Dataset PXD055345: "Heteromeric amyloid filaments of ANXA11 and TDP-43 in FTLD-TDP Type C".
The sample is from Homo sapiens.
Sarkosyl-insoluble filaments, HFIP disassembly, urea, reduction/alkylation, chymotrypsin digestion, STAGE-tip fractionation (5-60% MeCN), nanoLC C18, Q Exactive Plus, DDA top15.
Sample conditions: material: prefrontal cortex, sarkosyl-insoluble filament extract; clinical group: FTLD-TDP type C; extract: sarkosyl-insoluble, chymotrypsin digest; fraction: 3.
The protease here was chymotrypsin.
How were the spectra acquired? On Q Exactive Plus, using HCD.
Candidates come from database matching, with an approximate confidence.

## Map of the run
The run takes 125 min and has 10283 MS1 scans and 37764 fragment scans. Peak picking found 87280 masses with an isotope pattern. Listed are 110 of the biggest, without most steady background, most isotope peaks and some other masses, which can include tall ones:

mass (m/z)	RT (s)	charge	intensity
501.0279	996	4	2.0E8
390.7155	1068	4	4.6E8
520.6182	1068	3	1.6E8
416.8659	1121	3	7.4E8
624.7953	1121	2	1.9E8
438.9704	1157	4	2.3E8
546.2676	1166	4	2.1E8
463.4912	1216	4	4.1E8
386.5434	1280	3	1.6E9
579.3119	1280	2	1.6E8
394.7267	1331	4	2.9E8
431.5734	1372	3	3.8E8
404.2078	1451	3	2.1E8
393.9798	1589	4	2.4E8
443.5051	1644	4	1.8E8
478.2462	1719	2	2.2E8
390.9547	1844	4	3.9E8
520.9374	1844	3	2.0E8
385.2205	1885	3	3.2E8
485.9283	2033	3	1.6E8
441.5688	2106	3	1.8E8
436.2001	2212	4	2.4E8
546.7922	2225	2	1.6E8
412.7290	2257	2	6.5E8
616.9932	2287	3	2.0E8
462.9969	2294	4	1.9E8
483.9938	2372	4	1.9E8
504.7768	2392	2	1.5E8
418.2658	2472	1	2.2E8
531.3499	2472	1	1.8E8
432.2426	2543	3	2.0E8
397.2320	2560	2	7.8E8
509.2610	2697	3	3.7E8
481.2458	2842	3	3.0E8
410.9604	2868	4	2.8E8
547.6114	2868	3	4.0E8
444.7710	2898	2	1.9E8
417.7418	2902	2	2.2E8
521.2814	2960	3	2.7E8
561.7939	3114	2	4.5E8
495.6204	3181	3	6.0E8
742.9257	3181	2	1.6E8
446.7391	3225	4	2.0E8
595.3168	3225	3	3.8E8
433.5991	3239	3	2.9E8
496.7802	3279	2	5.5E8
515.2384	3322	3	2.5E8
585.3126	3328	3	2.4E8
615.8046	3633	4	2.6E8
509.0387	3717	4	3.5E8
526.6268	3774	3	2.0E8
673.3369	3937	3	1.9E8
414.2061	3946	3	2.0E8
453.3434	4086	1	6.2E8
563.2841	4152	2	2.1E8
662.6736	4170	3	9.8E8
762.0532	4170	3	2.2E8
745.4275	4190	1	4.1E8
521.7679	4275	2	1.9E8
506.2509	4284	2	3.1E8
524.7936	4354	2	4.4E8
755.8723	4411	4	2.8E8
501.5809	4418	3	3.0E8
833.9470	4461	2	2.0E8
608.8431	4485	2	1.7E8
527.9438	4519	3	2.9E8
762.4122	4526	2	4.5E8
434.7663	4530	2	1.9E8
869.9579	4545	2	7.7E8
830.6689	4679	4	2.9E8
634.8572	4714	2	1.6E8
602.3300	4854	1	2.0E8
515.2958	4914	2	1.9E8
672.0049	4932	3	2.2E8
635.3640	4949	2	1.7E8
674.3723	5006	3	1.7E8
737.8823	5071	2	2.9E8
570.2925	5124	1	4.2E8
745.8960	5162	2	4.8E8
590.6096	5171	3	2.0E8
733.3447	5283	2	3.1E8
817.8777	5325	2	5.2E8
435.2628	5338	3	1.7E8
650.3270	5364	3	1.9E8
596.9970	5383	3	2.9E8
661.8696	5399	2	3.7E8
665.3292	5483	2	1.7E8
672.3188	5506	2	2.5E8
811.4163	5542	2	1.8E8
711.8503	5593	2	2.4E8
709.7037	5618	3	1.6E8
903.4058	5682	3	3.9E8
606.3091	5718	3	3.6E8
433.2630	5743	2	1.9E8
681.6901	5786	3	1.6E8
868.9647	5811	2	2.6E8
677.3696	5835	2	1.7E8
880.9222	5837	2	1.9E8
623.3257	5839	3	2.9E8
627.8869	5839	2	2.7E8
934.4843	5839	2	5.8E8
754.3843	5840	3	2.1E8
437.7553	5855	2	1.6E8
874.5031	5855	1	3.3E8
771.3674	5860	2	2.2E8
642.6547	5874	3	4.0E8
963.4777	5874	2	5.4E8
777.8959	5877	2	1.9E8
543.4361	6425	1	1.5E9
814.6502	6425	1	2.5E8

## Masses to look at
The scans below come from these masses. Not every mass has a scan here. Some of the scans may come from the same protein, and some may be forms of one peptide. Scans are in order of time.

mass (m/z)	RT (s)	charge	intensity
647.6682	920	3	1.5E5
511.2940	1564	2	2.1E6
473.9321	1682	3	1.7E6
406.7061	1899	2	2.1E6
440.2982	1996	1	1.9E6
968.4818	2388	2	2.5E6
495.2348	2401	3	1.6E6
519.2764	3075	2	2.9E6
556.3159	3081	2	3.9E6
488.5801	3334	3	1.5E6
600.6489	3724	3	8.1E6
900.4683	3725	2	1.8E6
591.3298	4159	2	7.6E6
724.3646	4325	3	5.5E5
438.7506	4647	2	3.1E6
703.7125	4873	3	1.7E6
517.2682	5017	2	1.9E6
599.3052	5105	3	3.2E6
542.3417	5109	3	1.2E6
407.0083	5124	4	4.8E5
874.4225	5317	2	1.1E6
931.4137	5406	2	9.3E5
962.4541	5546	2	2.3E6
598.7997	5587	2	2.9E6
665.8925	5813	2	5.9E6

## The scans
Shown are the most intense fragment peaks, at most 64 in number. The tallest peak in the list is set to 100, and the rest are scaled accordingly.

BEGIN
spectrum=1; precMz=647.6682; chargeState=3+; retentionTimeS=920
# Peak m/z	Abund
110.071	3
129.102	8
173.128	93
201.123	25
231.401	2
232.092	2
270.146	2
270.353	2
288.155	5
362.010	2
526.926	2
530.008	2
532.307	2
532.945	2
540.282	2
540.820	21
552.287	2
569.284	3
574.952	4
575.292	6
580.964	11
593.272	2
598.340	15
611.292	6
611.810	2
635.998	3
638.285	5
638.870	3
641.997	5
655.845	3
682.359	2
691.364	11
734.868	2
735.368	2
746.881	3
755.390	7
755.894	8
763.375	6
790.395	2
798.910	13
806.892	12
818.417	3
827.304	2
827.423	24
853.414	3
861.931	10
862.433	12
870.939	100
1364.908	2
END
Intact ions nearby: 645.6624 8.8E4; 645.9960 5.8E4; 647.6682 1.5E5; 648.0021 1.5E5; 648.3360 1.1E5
Annotated peaks: 110.071: imm(H), 129.102: y1-H2O, 173.128: a2, 201.123: b2, 232.092: internal SGS, 270.146: b3-H2O, 288.155: b3, 532.307: y9-NH3 2+, 540.820: y9 2+, 580.964: y16 3+, 598.340: y10 2+, 641.997: precursor-NH3 3+, 655.845: y11 2+, 682.359: y12-H2O 2+, 691.364: y12 2+, 746.881: y13-NH3 2+, 755.390: y13 2+, 755.894: y13 2+ isotope, 790.395: y14-NH3 2+, 798.910: y14 2+, 818.417: y15-H2O 2+, 827.423: y15 2+, 861.931: y16-H2O 2+, 862.433: y16-NH3 2+, 870.939: y16 2+
Top hit: SLSGSQADDHIARRTAQK, probability 90%
Source protein: Dihydropyrimidinase-related protein 4 (DPYSL4, O14531)

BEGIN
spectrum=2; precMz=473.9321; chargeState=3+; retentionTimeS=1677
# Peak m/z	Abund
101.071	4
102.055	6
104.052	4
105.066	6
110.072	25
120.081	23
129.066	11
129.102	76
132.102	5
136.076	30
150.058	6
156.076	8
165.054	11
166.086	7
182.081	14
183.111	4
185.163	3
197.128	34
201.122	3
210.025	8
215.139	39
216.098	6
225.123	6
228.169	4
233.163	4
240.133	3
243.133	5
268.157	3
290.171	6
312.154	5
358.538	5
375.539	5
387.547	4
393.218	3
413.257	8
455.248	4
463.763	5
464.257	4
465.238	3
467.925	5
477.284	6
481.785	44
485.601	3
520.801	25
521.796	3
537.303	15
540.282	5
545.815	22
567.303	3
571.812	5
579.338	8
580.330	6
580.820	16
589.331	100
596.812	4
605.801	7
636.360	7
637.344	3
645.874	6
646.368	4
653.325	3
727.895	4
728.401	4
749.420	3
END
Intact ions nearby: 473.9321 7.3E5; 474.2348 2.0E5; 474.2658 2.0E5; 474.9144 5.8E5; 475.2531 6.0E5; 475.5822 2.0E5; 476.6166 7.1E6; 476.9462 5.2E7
Annotated peaks: 101.071: imm(Q), 102.055: a1, 110.072: imm(H), 156.076: y1, 183.111: internal IS-H2O, 201.122: internal IS, 215.139: a2, 216.098: internal SQ, 225.123: b2-H2O, 243.133: b2, 290.171: y5 2+, 312.154: b3-H2O, 467.925: precursor-H2O 3+, 481.785: y9 2+, 537.303: y10-NH3 2+, 545.815: y10 2+, 579.338: y5, 580.330: y11-H2O 2+, 580.820: y11-NH3 2+, 589.331: y11 2+, 636.360: y6, 645.874: y12 2+
Top hit: EISQGRLGPGRIH, probability 99%
Source protein: Acyl-CoA dehydrogenase family member 11 (ACAD11, Q709F0)

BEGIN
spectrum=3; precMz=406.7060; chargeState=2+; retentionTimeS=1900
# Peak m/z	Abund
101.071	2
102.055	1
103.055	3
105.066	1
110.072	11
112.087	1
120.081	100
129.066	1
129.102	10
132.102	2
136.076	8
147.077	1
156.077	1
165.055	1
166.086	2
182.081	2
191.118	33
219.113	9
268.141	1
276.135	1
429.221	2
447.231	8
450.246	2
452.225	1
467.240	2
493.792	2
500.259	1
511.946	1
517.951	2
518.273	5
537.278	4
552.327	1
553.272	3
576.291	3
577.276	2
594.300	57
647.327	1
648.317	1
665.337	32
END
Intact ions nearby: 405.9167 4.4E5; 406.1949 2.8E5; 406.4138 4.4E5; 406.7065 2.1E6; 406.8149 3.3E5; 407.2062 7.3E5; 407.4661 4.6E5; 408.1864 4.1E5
Annotated peaks: 101.071: imm(Q), 112.087: imm(R-NH3), 120.081: imm(F), 129.066: internal AG, 166.086: y1, 191.118: a2, 219.113: b2, 276.135: b3, 429.221: internal GSQR, 450.246: y3, 537.278: y4, 576.291: y5-H2O, 577.276: y5-NH3, 594.300: y5, 647.327: b6, 665.337: y6
Top hit: FAGSQRF, probability 99%
Source protein: Neutral alpha-glucosidase AB (GANAB, Q14697)

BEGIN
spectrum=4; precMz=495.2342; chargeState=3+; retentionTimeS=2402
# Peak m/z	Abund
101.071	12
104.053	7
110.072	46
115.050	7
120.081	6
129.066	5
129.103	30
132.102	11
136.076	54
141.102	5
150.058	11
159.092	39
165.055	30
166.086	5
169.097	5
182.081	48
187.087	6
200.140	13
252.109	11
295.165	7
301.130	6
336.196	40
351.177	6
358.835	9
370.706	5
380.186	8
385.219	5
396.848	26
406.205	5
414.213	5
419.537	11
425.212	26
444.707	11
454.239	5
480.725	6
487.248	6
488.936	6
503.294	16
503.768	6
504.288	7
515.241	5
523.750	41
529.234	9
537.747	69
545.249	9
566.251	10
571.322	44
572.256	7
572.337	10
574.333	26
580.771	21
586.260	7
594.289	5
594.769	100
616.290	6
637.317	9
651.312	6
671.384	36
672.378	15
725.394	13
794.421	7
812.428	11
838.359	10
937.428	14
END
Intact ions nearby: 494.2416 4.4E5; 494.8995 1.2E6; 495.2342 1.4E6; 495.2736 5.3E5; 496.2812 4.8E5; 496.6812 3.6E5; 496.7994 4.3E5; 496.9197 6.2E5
Annotated peaks: 110.072: imm(H), 115.050: b2, 136.076: imm(Y), 159.092: imm(W), 182.081: y1, 295.165: y2, 301.130: b3, 351.177: internal VHN, 537.747: b9 2+, 586.260: b10-NH3 2+, 594.769: b10 2+, 651.312: b11 2+, 838.359: b7, 937.428: b8
Top hit: GGWEHRDVHNIY via the M+1 peak, probability 99%
Source protein: Neutral alpha-glucosidase AB (GANAB, Q14697)

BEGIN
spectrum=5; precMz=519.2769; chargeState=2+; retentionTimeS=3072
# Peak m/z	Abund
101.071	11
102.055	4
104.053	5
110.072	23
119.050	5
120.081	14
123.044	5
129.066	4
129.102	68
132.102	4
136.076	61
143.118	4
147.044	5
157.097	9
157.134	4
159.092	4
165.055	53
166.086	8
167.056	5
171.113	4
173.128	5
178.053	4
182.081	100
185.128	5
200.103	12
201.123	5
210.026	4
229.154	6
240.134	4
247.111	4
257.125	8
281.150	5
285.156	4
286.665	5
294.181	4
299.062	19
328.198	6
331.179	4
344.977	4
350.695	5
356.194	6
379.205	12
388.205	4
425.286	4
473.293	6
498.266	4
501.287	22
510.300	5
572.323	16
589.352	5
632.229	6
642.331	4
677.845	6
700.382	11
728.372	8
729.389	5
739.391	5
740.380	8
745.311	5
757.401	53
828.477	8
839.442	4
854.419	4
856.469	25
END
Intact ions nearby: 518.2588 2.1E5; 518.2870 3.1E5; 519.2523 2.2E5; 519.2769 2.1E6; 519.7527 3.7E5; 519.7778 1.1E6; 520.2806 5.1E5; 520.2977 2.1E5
Annotated peaks: 101.071: imm(Q), 104.053: imm(M), 129.066: internal AG, 129.102: internal GV-CO, 136.076: imm(Y), 143.118: internal GI-CO, 157.097: internal GV, 157.134: internal IA-CO, 171.113: internal GI, 182.081: y1, 185.128: internal IA, 200.103: internal AQ, 257.125: internal AQG, 281.150: y2, 285.156: internal QGV, 286.665: b6 2+, 331.179: b3, 350.695: b7 2+, 356.194: internal AQGV, 379.205: b8 2+, 388.205: b4, 473.293: a5, 501.287: b5, 572.323: b6, 700.382: b7, 739.391: b8-H2O, 740.380: b8-NH3, 757.401: b8, 828.477: a9, 839.442: b9-NH3, 856.469: b9
Top hit: KMAGIAQGVY, probability 99%
Source protein: Acyl-CoA dehydrogenase family member 11 (ACAD11, Q709F0)

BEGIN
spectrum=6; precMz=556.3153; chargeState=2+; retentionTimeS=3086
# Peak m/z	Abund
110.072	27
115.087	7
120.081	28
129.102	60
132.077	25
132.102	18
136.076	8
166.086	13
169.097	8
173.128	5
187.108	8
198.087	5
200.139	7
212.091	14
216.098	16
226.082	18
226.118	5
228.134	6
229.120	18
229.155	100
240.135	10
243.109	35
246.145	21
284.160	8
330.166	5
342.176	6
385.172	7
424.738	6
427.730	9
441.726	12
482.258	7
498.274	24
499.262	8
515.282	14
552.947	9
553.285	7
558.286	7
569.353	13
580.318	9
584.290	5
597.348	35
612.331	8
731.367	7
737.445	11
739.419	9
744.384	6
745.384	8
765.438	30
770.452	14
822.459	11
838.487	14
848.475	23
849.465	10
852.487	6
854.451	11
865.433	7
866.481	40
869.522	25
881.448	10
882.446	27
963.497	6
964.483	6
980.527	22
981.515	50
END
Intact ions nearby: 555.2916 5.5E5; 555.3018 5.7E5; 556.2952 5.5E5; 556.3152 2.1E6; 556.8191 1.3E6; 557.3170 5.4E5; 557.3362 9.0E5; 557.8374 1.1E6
Annotated peaks: 132.102: y1, 226.082: b2-NH3, 228.134: y2-H2O, 229.120: y2-NH3, 243.109: b2, 246.145: y2, 330.166: y3-NH3, 342.176: b3, 424.738: b8-H2O 2+, 482.258: b9-NH3 2+, 498.274: b4, 515.282: y5, 569.353: a5, 580.318: b5-NH3, 597.348: b5, 737.445: a7, 765.438: b7, 770.452: y7, 838.487: a8, 848.475: b8-H2O, 849.465: b8-NH3, 852.487: y8-NH3, 866.481: b8, 869.522: y8, 963.497: b9-NH3, 980.527: b9
Top hit: NQVRVPATNL, probability 99%
Source protein: Acyl-CoA dehydrogenase family member 11 (ACAD11, Q709F0)

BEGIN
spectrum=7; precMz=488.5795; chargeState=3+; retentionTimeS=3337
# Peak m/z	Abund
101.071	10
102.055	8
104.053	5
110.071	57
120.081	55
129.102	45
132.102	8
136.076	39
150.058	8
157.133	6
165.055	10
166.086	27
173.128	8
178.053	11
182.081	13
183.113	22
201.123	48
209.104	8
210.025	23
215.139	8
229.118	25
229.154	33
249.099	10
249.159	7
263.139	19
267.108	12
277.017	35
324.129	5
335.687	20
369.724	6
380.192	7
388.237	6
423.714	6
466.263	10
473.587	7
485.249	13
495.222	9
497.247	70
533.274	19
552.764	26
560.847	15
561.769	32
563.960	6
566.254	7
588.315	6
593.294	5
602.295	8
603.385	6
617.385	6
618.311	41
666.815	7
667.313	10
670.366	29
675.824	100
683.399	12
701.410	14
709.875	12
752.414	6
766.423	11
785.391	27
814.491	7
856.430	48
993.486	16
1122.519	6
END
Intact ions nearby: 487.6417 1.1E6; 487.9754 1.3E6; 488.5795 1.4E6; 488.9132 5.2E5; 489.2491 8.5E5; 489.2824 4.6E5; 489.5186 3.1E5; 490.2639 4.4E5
Annotated peaks: 102.055: imm(E), 110.071: imm(H), 120.081: imm(F), 136.076: imm(Y), 166.086: y1, 201.123: a2, 209.104: internal HA, 229.118: b2, 249.099: internal EH-H2O, 267.108: internal EH, 324.129: internal HAD, 335.687: y5 2+, 380.192: internal IEH, 485.249: y3, 495.222: internal DIEH, 497.247: y8 2+, 552.764: y9-H2O 2+, 561.769: y9 2+, 618.311: y10 2+, 666.815: y11-H2O 2+, 667.313: y11-NH3 2+, 670.366: y5, 675.824: y11 2+, 785.391: y6, 856.430: y7, 993.486: y8
Top hit: LDIEHADGKRYF, probability 99%
Source protein: Neutral alpha-glucosidase AB (GANAB, Q14697)

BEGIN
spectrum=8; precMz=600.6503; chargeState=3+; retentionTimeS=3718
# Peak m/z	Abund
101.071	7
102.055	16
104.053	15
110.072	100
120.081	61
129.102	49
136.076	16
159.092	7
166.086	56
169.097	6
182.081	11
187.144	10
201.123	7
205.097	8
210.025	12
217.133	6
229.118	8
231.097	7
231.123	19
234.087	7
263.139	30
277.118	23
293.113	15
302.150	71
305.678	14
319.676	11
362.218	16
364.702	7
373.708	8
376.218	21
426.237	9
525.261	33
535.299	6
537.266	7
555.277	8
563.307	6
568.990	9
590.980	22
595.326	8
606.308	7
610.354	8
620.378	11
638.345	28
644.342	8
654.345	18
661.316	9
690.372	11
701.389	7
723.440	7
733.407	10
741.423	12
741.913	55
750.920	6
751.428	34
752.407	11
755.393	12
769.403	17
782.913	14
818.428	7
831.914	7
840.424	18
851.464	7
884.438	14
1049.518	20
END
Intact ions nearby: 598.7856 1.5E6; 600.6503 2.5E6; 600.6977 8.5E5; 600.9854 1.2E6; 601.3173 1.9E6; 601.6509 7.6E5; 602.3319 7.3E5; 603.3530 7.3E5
Annotated peaks: 101.071: imm(Q), 102.055: imm(E), 104.053: imm(M), 110.072: imm(H), 120.081: imm(F), 166.086: y1, 169.097: internal PA, 201.123: internal VT, 229.118: internal EV, 231.097: internal TE, 277.118: y2-H2O, 319.676: b5 2+, 376.218: b6 2+, 426.237: internal PAEK, 525.261: b4, 555.277: internal PAEKE, 610.354: a5, 638.345: b5, 644.342: b11-H2O 2+, 654.345: internal PAEKEV, 751.428: b6, 1049.518: y9
Top hit: MKQHILPAEKEVTEF, probability 90%
Source protein: Acyl-CoA dehydrogenase family member 11 (ACAD11, Q709F0)

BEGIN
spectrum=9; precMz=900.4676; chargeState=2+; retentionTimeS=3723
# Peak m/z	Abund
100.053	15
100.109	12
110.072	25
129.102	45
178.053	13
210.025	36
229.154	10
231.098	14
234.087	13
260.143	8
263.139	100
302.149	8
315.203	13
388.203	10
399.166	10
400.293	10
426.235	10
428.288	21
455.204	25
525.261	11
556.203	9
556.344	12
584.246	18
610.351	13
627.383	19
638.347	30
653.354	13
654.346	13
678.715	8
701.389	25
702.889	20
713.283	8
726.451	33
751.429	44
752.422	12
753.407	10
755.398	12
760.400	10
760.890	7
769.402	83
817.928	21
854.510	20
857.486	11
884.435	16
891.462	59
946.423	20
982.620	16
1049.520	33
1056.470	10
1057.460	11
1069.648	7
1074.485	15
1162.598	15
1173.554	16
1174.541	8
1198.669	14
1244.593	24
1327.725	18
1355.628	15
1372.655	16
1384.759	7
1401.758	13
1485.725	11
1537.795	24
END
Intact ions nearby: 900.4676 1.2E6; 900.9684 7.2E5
The same neutral mass as scan 8, in a different charge state and at about the same time. The peaks in common include scan 8's b4, b5, b6 and y9.
Annotated peaks: 110.072: imm(H), 260.143: b2, 388.203: b3, 426.235: internal PAEK, 525.261: b4, 610.351: a5, 638.347: b5, 653.354: b11 2+, 654.346: internal PAEKEV, 702.889: b12 2+, 751.429: b6, 753.407: b13 2+, 817.928: b14 2+, 891.462: precursor-H2O 2+, 1049.520: y9, 1162.598: y10
Top hit: MKQHILPAEKEVTEF, probability 99%
Source protein: Acyl-CoA dehydrogenase family member 11 (ACAD11, Q709F0)

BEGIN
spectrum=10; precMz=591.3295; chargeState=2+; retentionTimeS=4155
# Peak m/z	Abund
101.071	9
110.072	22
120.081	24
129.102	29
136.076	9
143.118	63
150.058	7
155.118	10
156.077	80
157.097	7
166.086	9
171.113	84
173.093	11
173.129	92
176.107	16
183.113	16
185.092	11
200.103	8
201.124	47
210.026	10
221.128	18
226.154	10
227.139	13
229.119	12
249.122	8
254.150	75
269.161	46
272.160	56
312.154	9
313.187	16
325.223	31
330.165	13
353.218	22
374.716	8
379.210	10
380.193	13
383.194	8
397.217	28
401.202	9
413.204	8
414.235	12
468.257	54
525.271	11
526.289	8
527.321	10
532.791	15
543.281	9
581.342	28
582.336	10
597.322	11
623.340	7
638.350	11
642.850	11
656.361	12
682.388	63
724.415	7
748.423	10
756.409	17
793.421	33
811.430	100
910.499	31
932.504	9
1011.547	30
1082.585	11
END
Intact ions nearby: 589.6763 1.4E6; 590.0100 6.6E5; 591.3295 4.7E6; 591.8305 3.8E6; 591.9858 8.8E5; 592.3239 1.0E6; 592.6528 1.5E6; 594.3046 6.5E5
Annotated peaks: 101.071: imm(Q), 110.072: imm(H), 143.118: a2, 156.077: y1, 171.113: b2, 173.093: internal AT, 173.129: internal TV-CO, 183.113: internal TV-H2O, 200.103: internal AQ, 201.124: internal TV, 229.119: internal VE, 254.150: b3-H2O, 269.161: y2, 272.160: b3, 312.154: internal TVE-H2O, 313.187: internal LAQ, 330.165: internal TVE, 353.218: b4-H2O, 379.210: y3-H2O, 380.193: y3-NH3, 397.217: y3, 401.202: internal ATVE, 414.235: internal TLAQ, 468.257: y4, 532.791: y10-H2O 2+, 581.342: y5, 682.388: y6, 793.421: y7-H2O, 811.430: y7, 910.499: y8, 1011.547: y9, 1082.585: y10
Top hit: VATVETLAQLH, probability 99%
Source protein: Acyl-CoA dehydrogenase family member 11 (ACAD11, Q709F0)

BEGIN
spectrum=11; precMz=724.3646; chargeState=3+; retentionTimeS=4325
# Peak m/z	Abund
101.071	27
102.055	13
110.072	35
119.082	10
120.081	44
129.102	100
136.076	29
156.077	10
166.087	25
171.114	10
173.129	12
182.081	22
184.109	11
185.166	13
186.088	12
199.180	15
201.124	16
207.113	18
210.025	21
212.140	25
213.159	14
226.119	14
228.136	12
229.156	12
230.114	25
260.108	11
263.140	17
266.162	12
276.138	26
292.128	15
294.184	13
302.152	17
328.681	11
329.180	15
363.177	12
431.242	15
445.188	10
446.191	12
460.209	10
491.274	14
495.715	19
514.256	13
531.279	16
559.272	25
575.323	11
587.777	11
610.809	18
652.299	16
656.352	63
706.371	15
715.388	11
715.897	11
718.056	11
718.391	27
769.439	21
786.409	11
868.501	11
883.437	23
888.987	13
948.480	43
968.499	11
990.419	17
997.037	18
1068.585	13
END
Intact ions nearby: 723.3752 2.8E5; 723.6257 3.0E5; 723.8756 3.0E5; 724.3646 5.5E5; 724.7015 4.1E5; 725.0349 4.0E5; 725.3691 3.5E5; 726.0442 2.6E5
Annotated peaks: 101.071: imm(Q), 102.055: imm(E), 110.072: imm(H), 120.081: imm(F), 166.087: y1, 212.140: b2-CH4SO, 226.119: internal PGA, 230.114: internal GAT, 276.138: b2, 294.184: y2, 328.681: y5 2+, 363.177: internal PQH, 431.242: y3, 491.274: internal PQHK, 495.715: b10 2+, 587.777: b12 2+, 652.299: b13 2+, 656.352: y5, 769.439: y6, 868.501: y7, 948.480: y18 2+, 990.419: b10, 1068.585: y9
Top hit: M[Oxidation]KPGATGESDLAEVLPQHKF, probability 99%
Source protein: Acyl-CoA dehydrogenase family member 11 (ACAD11, Q709F0)

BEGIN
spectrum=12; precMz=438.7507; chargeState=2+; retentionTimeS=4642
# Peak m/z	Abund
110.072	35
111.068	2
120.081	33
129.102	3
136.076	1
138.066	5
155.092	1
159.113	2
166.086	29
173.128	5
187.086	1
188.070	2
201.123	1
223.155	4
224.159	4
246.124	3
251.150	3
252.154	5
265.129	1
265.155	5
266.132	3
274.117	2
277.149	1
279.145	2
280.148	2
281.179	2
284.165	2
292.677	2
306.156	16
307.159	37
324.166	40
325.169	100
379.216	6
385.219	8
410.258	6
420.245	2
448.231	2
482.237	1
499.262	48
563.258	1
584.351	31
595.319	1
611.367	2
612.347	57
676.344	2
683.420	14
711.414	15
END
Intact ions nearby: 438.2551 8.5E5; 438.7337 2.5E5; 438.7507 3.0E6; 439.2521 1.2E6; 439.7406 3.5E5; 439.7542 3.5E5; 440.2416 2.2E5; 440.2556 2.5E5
Annotated peaks: 120.081: imm(F), 166.086: y1, 265.155: y2, 385.219: b3, 482.237: b4-NH3, 499.262: b4, 584.351: a5, 595.319: b5-NH3, 612.347: b5, 683.420: a6, 711.414: b6
Top hit: RLDNIVF, probability 98%
Source protein: Acyl-CoA dehydrogenase family member 11 (ACAD11, Q709F0) (or a close relative)

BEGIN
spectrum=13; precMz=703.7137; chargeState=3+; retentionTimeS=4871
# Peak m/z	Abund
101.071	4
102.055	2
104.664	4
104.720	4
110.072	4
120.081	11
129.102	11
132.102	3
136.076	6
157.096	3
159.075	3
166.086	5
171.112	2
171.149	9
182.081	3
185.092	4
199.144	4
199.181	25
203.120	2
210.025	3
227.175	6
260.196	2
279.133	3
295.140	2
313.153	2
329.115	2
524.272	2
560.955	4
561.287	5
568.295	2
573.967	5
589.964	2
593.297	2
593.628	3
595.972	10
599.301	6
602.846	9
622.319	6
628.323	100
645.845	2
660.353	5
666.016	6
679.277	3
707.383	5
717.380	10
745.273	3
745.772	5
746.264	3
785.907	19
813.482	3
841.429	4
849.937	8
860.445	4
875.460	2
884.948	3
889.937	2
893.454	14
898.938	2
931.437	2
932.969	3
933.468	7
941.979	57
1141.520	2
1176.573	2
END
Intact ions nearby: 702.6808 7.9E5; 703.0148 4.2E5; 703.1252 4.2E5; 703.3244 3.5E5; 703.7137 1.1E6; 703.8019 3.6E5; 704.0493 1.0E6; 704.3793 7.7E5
Annotated peaks: 101.071: imm(Q), 110.072: imm(H), 136.076: imm(Y), 157.096: internal PS-CO, 171.112: internal LG, 182.081: y1, 185.092: internal PS, 199.181: a2, 227.175: b2, 295.140: internal PSQ-H2O, 313.153: internal PSQ, 595.972: y15 3+, 602.846: y10 2+, 628.323: y16 3+, 660.353: y11 2+, 666.016: y17 3+, 679.277: internal PSQHND, 707.383: y6, 717.380: y12 2+, 785.907: y13 2+, 841.429: y14-NH3 2+, 849.937: y14 2+, 893.454: y15 2+, 932.969: y16-H2O 2+, 933.468: y16-NH3 2+, 941.979: y16 2+
Top hit: LLPSQHNDIIRDALGQRY, probability 99%
Source protein: Neutral alpha-glucosidase AB (GANAB, Q14697)

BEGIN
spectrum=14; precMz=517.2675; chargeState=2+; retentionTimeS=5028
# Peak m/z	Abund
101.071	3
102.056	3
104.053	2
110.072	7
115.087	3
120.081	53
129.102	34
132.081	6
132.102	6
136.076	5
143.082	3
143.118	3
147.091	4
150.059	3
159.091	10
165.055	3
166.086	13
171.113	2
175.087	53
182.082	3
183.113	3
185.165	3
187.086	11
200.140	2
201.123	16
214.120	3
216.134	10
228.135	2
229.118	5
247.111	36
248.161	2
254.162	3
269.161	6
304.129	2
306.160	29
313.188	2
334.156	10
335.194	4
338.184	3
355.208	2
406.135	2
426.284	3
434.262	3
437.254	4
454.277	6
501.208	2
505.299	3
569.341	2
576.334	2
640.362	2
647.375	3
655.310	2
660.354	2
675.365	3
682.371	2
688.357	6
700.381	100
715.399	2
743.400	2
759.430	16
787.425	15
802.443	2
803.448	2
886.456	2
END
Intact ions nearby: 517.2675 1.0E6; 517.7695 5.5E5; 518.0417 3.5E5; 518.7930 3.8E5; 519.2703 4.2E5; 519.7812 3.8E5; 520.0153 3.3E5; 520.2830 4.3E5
Annotated peaks: 104.053: imm(M), 120.081: imm(F), 150.059: y1, 159.091: imm(W), 183.113: internal TV-H2O, 201.123: internal TV, 247.111: y2, 254.162: internal PR, 306.160: a2, 334.156: b2, 355.208: internal PRT, 454.277: internal PRTV, 682.371: y6-H2O, 688.357: b5, 700.381: y6, 759.430: a6, 787.425: b6, 886.456: y7
Top hit: FWPRTVPM, probability 99%
Source protein: Acyl-CoA dehydrogenase family member 11 (ACAD11, Q709F0)

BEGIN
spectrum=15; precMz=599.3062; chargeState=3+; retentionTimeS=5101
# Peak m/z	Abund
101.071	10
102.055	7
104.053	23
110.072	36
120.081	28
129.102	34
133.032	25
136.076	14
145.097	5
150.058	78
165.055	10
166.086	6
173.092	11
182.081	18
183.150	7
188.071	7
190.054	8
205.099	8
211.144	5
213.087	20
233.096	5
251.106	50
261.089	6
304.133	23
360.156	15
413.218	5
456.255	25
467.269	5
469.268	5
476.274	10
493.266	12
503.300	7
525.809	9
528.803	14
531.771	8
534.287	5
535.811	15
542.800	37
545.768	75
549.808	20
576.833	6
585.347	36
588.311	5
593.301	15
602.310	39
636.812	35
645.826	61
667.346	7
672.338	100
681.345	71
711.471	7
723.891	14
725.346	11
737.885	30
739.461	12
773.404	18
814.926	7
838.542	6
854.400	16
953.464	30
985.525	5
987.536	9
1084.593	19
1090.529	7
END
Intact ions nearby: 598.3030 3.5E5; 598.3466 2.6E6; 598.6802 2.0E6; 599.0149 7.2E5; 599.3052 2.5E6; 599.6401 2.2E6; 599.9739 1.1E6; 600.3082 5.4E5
Annotated peaks: 102.055: imm(E), 104.053: imm(M), 110.072: imm(H), 145.097: internal AT-CO, 150.058: y1, 173.092: internal AT, 213.087: internal PD, 233.096: y2-H2O, 251.106: y2, 304.133: y3-H2O, 413.218: y8-H2O 2+, 456.255: b4, 545.768: b10 2+, 593.301: y6, 602.310: b11 2+, 645.826: b12 2+, 672.338: b13-H2O 2+, 681.345: b13 2+, 737.885: b14 2+, 773.404: b15 2+, 814.926: b16-H2O 2+, 854.400: b8, 953.464: b9, 1090.529: b10
Top hit: RLADGPDEVHLSAIATM, probability 99%
Source protein: Acyl-CoA dehydrogenase family member 11 (ACAD11, Q709F0)

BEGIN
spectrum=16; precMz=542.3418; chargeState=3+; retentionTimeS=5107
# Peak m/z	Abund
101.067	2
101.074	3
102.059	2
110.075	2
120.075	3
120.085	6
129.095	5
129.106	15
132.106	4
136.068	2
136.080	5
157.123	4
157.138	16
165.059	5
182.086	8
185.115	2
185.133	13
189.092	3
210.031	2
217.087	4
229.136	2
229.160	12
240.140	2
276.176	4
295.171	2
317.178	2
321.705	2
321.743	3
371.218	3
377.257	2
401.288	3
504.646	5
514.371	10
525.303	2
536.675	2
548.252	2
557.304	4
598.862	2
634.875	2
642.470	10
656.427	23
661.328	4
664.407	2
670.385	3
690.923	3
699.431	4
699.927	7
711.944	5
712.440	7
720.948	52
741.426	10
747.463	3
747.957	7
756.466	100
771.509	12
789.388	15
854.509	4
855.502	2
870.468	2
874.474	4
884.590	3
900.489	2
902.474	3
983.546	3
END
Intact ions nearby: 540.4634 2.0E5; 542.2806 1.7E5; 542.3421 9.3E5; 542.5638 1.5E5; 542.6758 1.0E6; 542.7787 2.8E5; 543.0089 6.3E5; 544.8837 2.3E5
Annotated peaks: 371.218: b7 2+, 377.257: y6-H2O 2+, 401.288: y3, 504.646: y13 3+, 514.371: y4, 557.304: b5, 642.470: y5, 656.427: y11 2+, 670.385: b6, 690.923: b12 2+, 711.944: y12-H2O 2+, 712.440: y12-NH3 2+, 720.948: y12 2+, 741.426: b7, 747.463: b13 2+, 747.957: y13-NH3 2+, 756.466: y13 2+, 771.509: y6, 854.509: b8, 884.590: y7, 983.546: b9
Top hit: IAESRIAIEKIRLL, probability 99%
Source protein: Acyl-CoA dehydrogenase family member 11 (ACAD11, Q709F0)

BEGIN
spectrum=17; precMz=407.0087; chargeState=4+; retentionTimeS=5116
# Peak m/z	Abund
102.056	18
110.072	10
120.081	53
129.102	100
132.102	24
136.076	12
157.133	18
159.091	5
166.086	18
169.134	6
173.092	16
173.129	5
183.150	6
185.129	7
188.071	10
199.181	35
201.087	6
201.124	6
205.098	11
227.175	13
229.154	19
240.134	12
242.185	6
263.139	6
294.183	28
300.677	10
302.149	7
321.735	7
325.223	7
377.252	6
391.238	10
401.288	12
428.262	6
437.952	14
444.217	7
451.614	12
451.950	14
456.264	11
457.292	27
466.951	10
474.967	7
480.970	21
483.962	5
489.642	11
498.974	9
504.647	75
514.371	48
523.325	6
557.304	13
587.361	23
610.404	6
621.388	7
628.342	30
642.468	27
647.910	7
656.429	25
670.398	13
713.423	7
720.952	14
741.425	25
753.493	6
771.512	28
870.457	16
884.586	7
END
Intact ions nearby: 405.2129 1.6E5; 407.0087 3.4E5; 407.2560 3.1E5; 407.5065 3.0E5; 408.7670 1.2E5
Same neutral mass as scan 16, at another charge and at about the same time. Recurring here: that scan's y3, y4, y5, y6, y7, y11 2+, y12 2+ and y13 3+.
Annotated peaks: 102.056: imm(E), 132.102: y1, 157.133: a2, 185.129: b2, 227.175: y2-H2O, 321.735: y5 2+, 377.252: y6-H2O 2+, 401.288: y3, 428.262: internal SRIA, 437.952: y11 3+, 444.217: internal AESR, 480.970: y12 3+, 504.647: y13 3+, 514.371: y4, 557.304: b5, 642.468: y5, 647.910: y11-NH3 2+, 656.429: y11 2+, 670.398: b6, 720.952: y12 2+, 741.425: b7, 753.493: y6-H2O, 771.512: y6, 884.586: y7
Top hit: IAESRIAIEKIRLL, probability 99%
Source protein: Acyl-CoA dehydrogenase family member 11 (ACAD11, Q709F0)

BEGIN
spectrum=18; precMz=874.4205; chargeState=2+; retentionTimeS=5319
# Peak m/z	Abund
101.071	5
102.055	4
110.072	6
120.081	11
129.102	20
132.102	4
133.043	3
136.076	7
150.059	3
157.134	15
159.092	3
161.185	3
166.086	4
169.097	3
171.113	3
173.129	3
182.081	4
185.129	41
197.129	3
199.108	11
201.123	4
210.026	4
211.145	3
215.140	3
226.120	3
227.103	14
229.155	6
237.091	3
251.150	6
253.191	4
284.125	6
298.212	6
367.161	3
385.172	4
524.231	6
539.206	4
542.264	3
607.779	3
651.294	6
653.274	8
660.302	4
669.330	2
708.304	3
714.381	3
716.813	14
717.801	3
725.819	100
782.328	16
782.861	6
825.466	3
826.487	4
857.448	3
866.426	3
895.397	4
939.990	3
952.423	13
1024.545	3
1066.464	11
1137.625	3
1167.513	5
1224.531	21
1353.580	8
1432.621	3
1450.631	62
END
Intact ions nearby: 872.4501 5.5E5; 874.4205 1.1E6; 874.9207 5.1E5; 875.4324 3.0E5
Annotated peaks: 102.055: imm(E), 150.059: y1, 157.134: a2, 171.113: internal GI, 185.129: b2, 199.108: internal PE-CO, 211.145: internal IP, 227.103: internal PE, 237.091: y2, 284.125: internal PEG, 298.212: b3, 385.172: internal PEGT, 524.231: y4, 653.274: y5, 716.813: y13-H2O 2+, 725.819: y13 2+, 895.397: y7, 952.423: y8, 1066.464: y9, 1167.513: y10, 1224.531: y11, 1353.580: y12, 1432.621: y13-H2O, 1450.631: y13
Top hit: ALIPEGTNGIEERMSM, probability 99%
Source protein: Dihydropyrimidinase-related protein 4 (DPYSL4, O14531)

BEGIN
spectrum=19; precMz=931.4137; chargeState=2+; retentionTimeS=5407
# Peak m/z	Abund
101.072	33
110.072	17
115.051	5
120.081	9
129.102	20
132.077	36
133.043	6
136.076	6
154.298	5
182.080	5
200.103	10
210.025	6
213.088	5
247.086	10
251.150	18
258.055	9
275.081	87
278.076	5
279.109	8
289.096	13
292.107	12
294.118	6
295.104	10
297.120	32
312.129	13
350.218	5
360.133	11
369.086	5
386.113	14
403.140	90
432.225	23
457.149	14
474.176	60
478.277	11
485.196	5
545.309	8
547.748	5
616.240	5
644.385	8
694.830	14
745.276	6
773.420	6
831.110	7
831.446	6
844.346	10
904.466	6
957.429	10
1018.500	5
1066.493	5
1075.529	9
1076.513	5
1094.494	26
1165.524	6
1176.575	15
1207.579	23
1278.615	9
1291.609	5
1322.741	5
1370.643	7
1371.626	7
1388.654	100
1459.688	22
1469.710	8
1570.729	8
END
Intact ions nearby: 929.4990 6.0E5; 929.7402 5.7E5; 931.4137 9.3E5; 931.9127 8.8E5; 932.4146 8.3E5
Annotated peaks: 101.072: imm(Q), 110.072: imm(H), 133.043: imm(C(cam)), 136.076: imm(Y), 182.080: y1, 200.103: internal QA, 213.088: internal PD, 247.086: a2, 251.150: internal LH, 258.055: b2-NH3, 275.081: b2, 289.096: internal C[Carbamidomethyl]Q, 350.218: internal VLH, 360.133: internal C[Carbamidomethyl]QA, 386.113: b3-NH3, 403.140: b3, 432.225: y3, 457.149: b4-NH3, 474.176: b4, 485.196: internal PDTGN, 545.309: y4, 616.240: internal PDTGNM, 694.830: y12 2+, 773.420: y6, 904.466: y7, 1018.500: y8, 1075.529: y9, 1176.575: y10, 1291.609: y11, 1370.643: y12-H2O, 1371.626: y12-NH3, 1388.654: y12, 1459.688: y13, 1570.729: y14-NH3
Top hit: NC[Carbamidomethyl]QAPDTGNMEVLHLY, probability 99%
Source protein: Acyl-CoA dehydrogenase family member 11 (ACAD11, Q709F0)

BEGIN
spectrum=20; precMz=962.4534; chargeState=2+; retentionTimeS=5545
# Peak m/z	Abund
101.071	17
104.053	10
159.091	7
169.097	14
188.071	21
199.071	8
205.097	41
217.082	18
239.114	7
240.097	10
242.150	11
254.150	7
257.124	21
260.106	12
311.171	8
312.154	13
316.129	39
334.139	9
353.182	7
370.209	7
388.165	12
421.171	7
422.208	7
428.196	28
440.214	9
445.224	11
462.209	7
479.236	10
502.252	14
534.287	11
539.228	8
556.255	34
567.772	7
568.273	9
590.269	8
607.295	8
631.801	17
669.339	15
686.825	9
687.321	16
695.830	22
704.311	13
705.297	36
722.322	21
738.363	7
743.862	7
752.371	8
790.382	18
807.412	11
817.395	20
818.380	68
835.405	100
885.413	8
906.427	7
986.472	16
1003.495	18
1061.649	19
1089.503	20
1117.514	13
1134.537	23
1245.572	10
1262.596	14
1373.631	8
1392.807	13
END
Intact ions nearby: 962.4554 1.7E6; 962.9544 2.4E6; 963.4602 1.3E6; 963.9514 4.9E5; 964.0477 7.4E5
Annotated peaks: 101.071: a1, 104.053: imm(M), 159.091: imm(W), 169.097: internal PA, 199.071: internal SE-H2O, 205.097: y1, 217.082: internal SE, 242.150: internal QL, 257.124: internal QQ, 260.106: internal MQ, 316.129: y2-H2O, 334.139: y2, 370.209: internal QQL, 388.165: internal MQQ, 421.171: y3, 428.196: internal PAMQ, 462.209: b5-NH3, 479.236: b5, 502.252: b10 2+, 556.255: internal PAMQQ, 567.772: b11 2+, 568.273: b11 2+ isotope, 590.269: b6-NH3, 607.295: b6, 631.801: b12 2+, 669.339: internal PAMQQL, 686.825: b13-H2O 2+, 687.321: b13-NH3 2+, 695.830: b13 2+, 704.311: b7-H2O, 705.297: b7-NH3, 722.322: b7, 743.862: b14-NH3 2+, 752.371: b14 2+, 807.412: a8, 817.395: b8-H2O, 818.380: b8-NH3, 835.405: b8, 986.472: b10-NH3, 1003.495: b10, 1089.503: y9, 1117.514: b11-NH3, 1134.537: b11, 1245.572: b12-NH3, 1262.596: b12, 1373.631: b13-NH3
Top hit: QAAAHQDIPAMQQLSEW, probability 99%
Source protein: Acyl-CoA dehydrogenase family member 11 (ACAD11, Q709F0)

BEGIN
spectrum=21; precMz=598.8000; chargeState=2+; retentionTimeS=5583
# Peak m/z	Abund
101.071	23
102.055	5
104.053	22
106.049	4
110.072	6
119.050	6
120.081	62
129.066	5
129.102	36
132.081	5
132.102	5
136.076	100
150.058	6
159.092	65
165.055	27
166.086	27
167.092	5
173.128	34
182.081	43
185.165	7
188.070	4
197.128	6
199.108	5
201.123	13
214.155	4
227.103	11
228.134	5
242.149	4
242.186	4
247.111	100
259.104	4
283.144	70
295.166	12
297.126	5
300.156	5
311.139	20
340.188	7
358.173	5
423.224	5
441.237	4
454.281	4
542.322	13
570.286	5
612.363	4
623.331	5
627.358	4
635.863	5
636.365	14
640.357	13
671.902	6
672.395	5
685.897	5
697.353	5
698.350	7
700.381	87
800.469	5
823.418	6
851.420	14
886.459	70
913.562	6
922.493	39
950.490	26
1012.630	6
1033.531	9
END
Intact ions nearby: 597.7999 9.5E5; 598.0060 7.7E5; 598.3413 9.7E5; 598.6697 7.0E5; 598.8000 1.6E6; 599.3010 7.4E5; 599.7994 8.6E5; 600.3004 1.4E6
Compared with scan 14, the neutral mass is about 163.06 Da heavier. The peaks in common include scan 14's y1, y2, y6 and y7. Moved by the same mass: that scan's b5 to 851.420 (b6 here), b6 to 950.490 (b7 here).
Annotated peaks: 104.053: imm(M), 120.081: imm(F), 136.076: imm(Y), 150.058: y1, 159.092: imm(W), 173.128: internal TV-CO, 197.128: internal VP, 201.123: internal TV, 247.111: y2, 283.144: a2, 311.139: b2, 700.381: y6, 851.420: b6, 886.459: y7, 922.493: a7, 950.490: b7, 1033.531: y8
Top hit: YFWPRTVPM, probability 99%
Source protein: Acyl-CoA dehydrogenase family member 11 (ACAD11, Q709F0)

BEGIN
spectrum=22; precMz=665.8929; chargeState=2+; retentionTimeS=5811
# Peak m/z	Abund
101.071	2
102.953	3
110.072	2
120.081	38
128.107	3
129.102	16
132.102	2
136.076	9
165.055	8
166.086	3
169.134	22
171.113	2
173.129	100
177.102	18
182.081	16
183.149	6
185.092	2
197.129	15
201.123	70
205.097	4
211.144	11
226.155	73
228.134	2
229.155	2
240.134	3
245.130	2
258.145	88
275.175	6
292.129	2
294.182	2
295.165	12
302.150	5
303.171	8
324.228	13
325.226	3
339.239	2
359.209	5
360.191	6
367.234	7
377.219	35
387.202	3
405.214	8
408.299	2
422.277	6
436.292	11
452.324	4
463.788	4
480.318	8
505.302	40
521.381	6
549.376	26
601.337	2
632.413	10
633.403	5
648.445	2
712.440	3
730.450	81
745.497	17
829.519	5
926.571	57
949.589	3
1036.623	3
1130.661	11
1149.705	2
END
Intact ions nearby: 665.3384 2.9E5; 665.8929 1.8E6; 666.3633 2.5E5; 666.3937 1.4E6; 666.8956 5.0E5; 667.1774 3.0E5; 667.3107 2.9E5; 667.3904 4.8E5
Annotated peaks: 120.081: imm(F), 136.076: imm(Y), 169.134: internal PV-CO, 171.113: internal IG, 173.129: a2, 177.102: internal GF-CO, 182.081: y1, 183.149: internal PI-CO, 197.129: internal PV, 201.123: b2, 205.097: internal GF, 211.144: internal PI, 226.155: internal PK, 240.134: b3-H2O, 245.130: internal FP, 258.145: b3, 294.182: internal PVP, 295.165: y2, 302.150: internal GFP, 324.228: internal PIL, 325.226: internal VPK, 339.239: internal KPI, 377.219: a4, 387.202: b4-H2O, 405.214: b4, 422.277: internal PVPK, 436.292: internal PKPI, 452.324: internal KPIL, 463.788: y8 2+, 505.302: y4, 549.376: internal PKPIL, 601.337: b6, 632.413: internal PVPKPI, 633.403: y5, 730.450: y6, 829.519: y7, 926.571: y8, 1036.623: b10, 1130.661: y10, 1149.705: b11
Top hit: SIGFPVPKPILY, probability 99%
Source protein: Acyl-CoA dehydrogenase family member 11 (ACAD11, Q709F0)

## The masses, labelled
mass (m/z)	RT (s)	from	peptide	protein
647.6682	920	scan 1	SLSGSQADDHIARRTAQK	DPYSL4
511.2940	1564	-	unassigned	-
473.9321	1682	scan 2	EISQGRLGPGRIH	ACAD11
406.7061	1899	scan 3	FAGSQRF	GANAB
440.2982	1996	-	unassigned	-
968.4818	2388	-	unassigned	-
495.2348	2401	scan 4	GGWEHRDVHNIY via the M+1 peak	GANAB
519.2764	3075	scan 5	KMAGIAQGVY	ACAD11
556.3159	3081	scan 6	NQVRVPATNL	ACAD11
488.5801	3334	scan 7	LDIEHADGKRYF	GANAB
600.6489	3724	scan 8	MKQHILPAEKEVTEF	ACAD11
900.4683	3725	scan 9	MKQHILPAEKEVTEF	ACAD11
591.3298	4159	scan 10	VATVETLAQLH	ACAD11
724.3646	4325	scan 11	M[Oxidation]KPGATGESDLAEVLPQHKF	ACAD11
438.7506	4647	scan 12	RLDNIVF	ACAD11 (or a close relative)
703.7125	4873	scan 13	LLPSQHNDIIRDALGQRY	GANAB
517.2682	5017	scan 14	FWPRTVPM	ACAD11
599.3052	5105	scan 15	RLADGPDEVHLSAIATM	ACAD11
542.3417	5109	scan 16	IAESRIAIEKIRLL	ACAD11
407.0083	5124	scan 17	IAESRIAIEKIRLL	ACAD11
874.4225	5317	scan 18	ALIPEGTNGIEERMSM	DPYSL4
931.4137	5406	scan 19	NC[Carbamidomethyl]QAPDTGNMEVLHLY	ACAD11
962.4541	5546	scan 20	QAAAHQDIPAMQQLSEW	ACAD11
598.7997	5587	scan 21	YFWPRTVPM	ACAD11
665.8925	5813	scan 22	SIGFPVPKPILY	ACAD11

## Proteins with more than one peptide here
- Scans 1 and 18: 2 peptides of Dihydropyrimidinase-related protein 4 (DPYSL4, O14531). These scans cover residues 349-364 and 540-557 of its 572 residues.
- Scans 2, 5, 6, 8, 9, 10, 11, 12, 14, 15, 16, 17, 19, 20, 21 and 22: 14 peptides of Acyl-CoA dehydrogenase family member 11 (ACAD11, Q709F0). These scans cover residues 1-20, 96-107, 147-157, 188-204, 224-230, 262-270, 315-324, 390-404, 467-482, 604-613, 622-634, 674-687 and 751-767 of its 780 residues. 1 of the peptides could also come from a close relative.
- Scans 3, 4, 7 and 13: 4 peptides of Neutral alpha-glucosidase AB (GANAB, Q14697). These scans cover residues 428-439, 564-575, 605-611 and 688-705 of its 944 residues.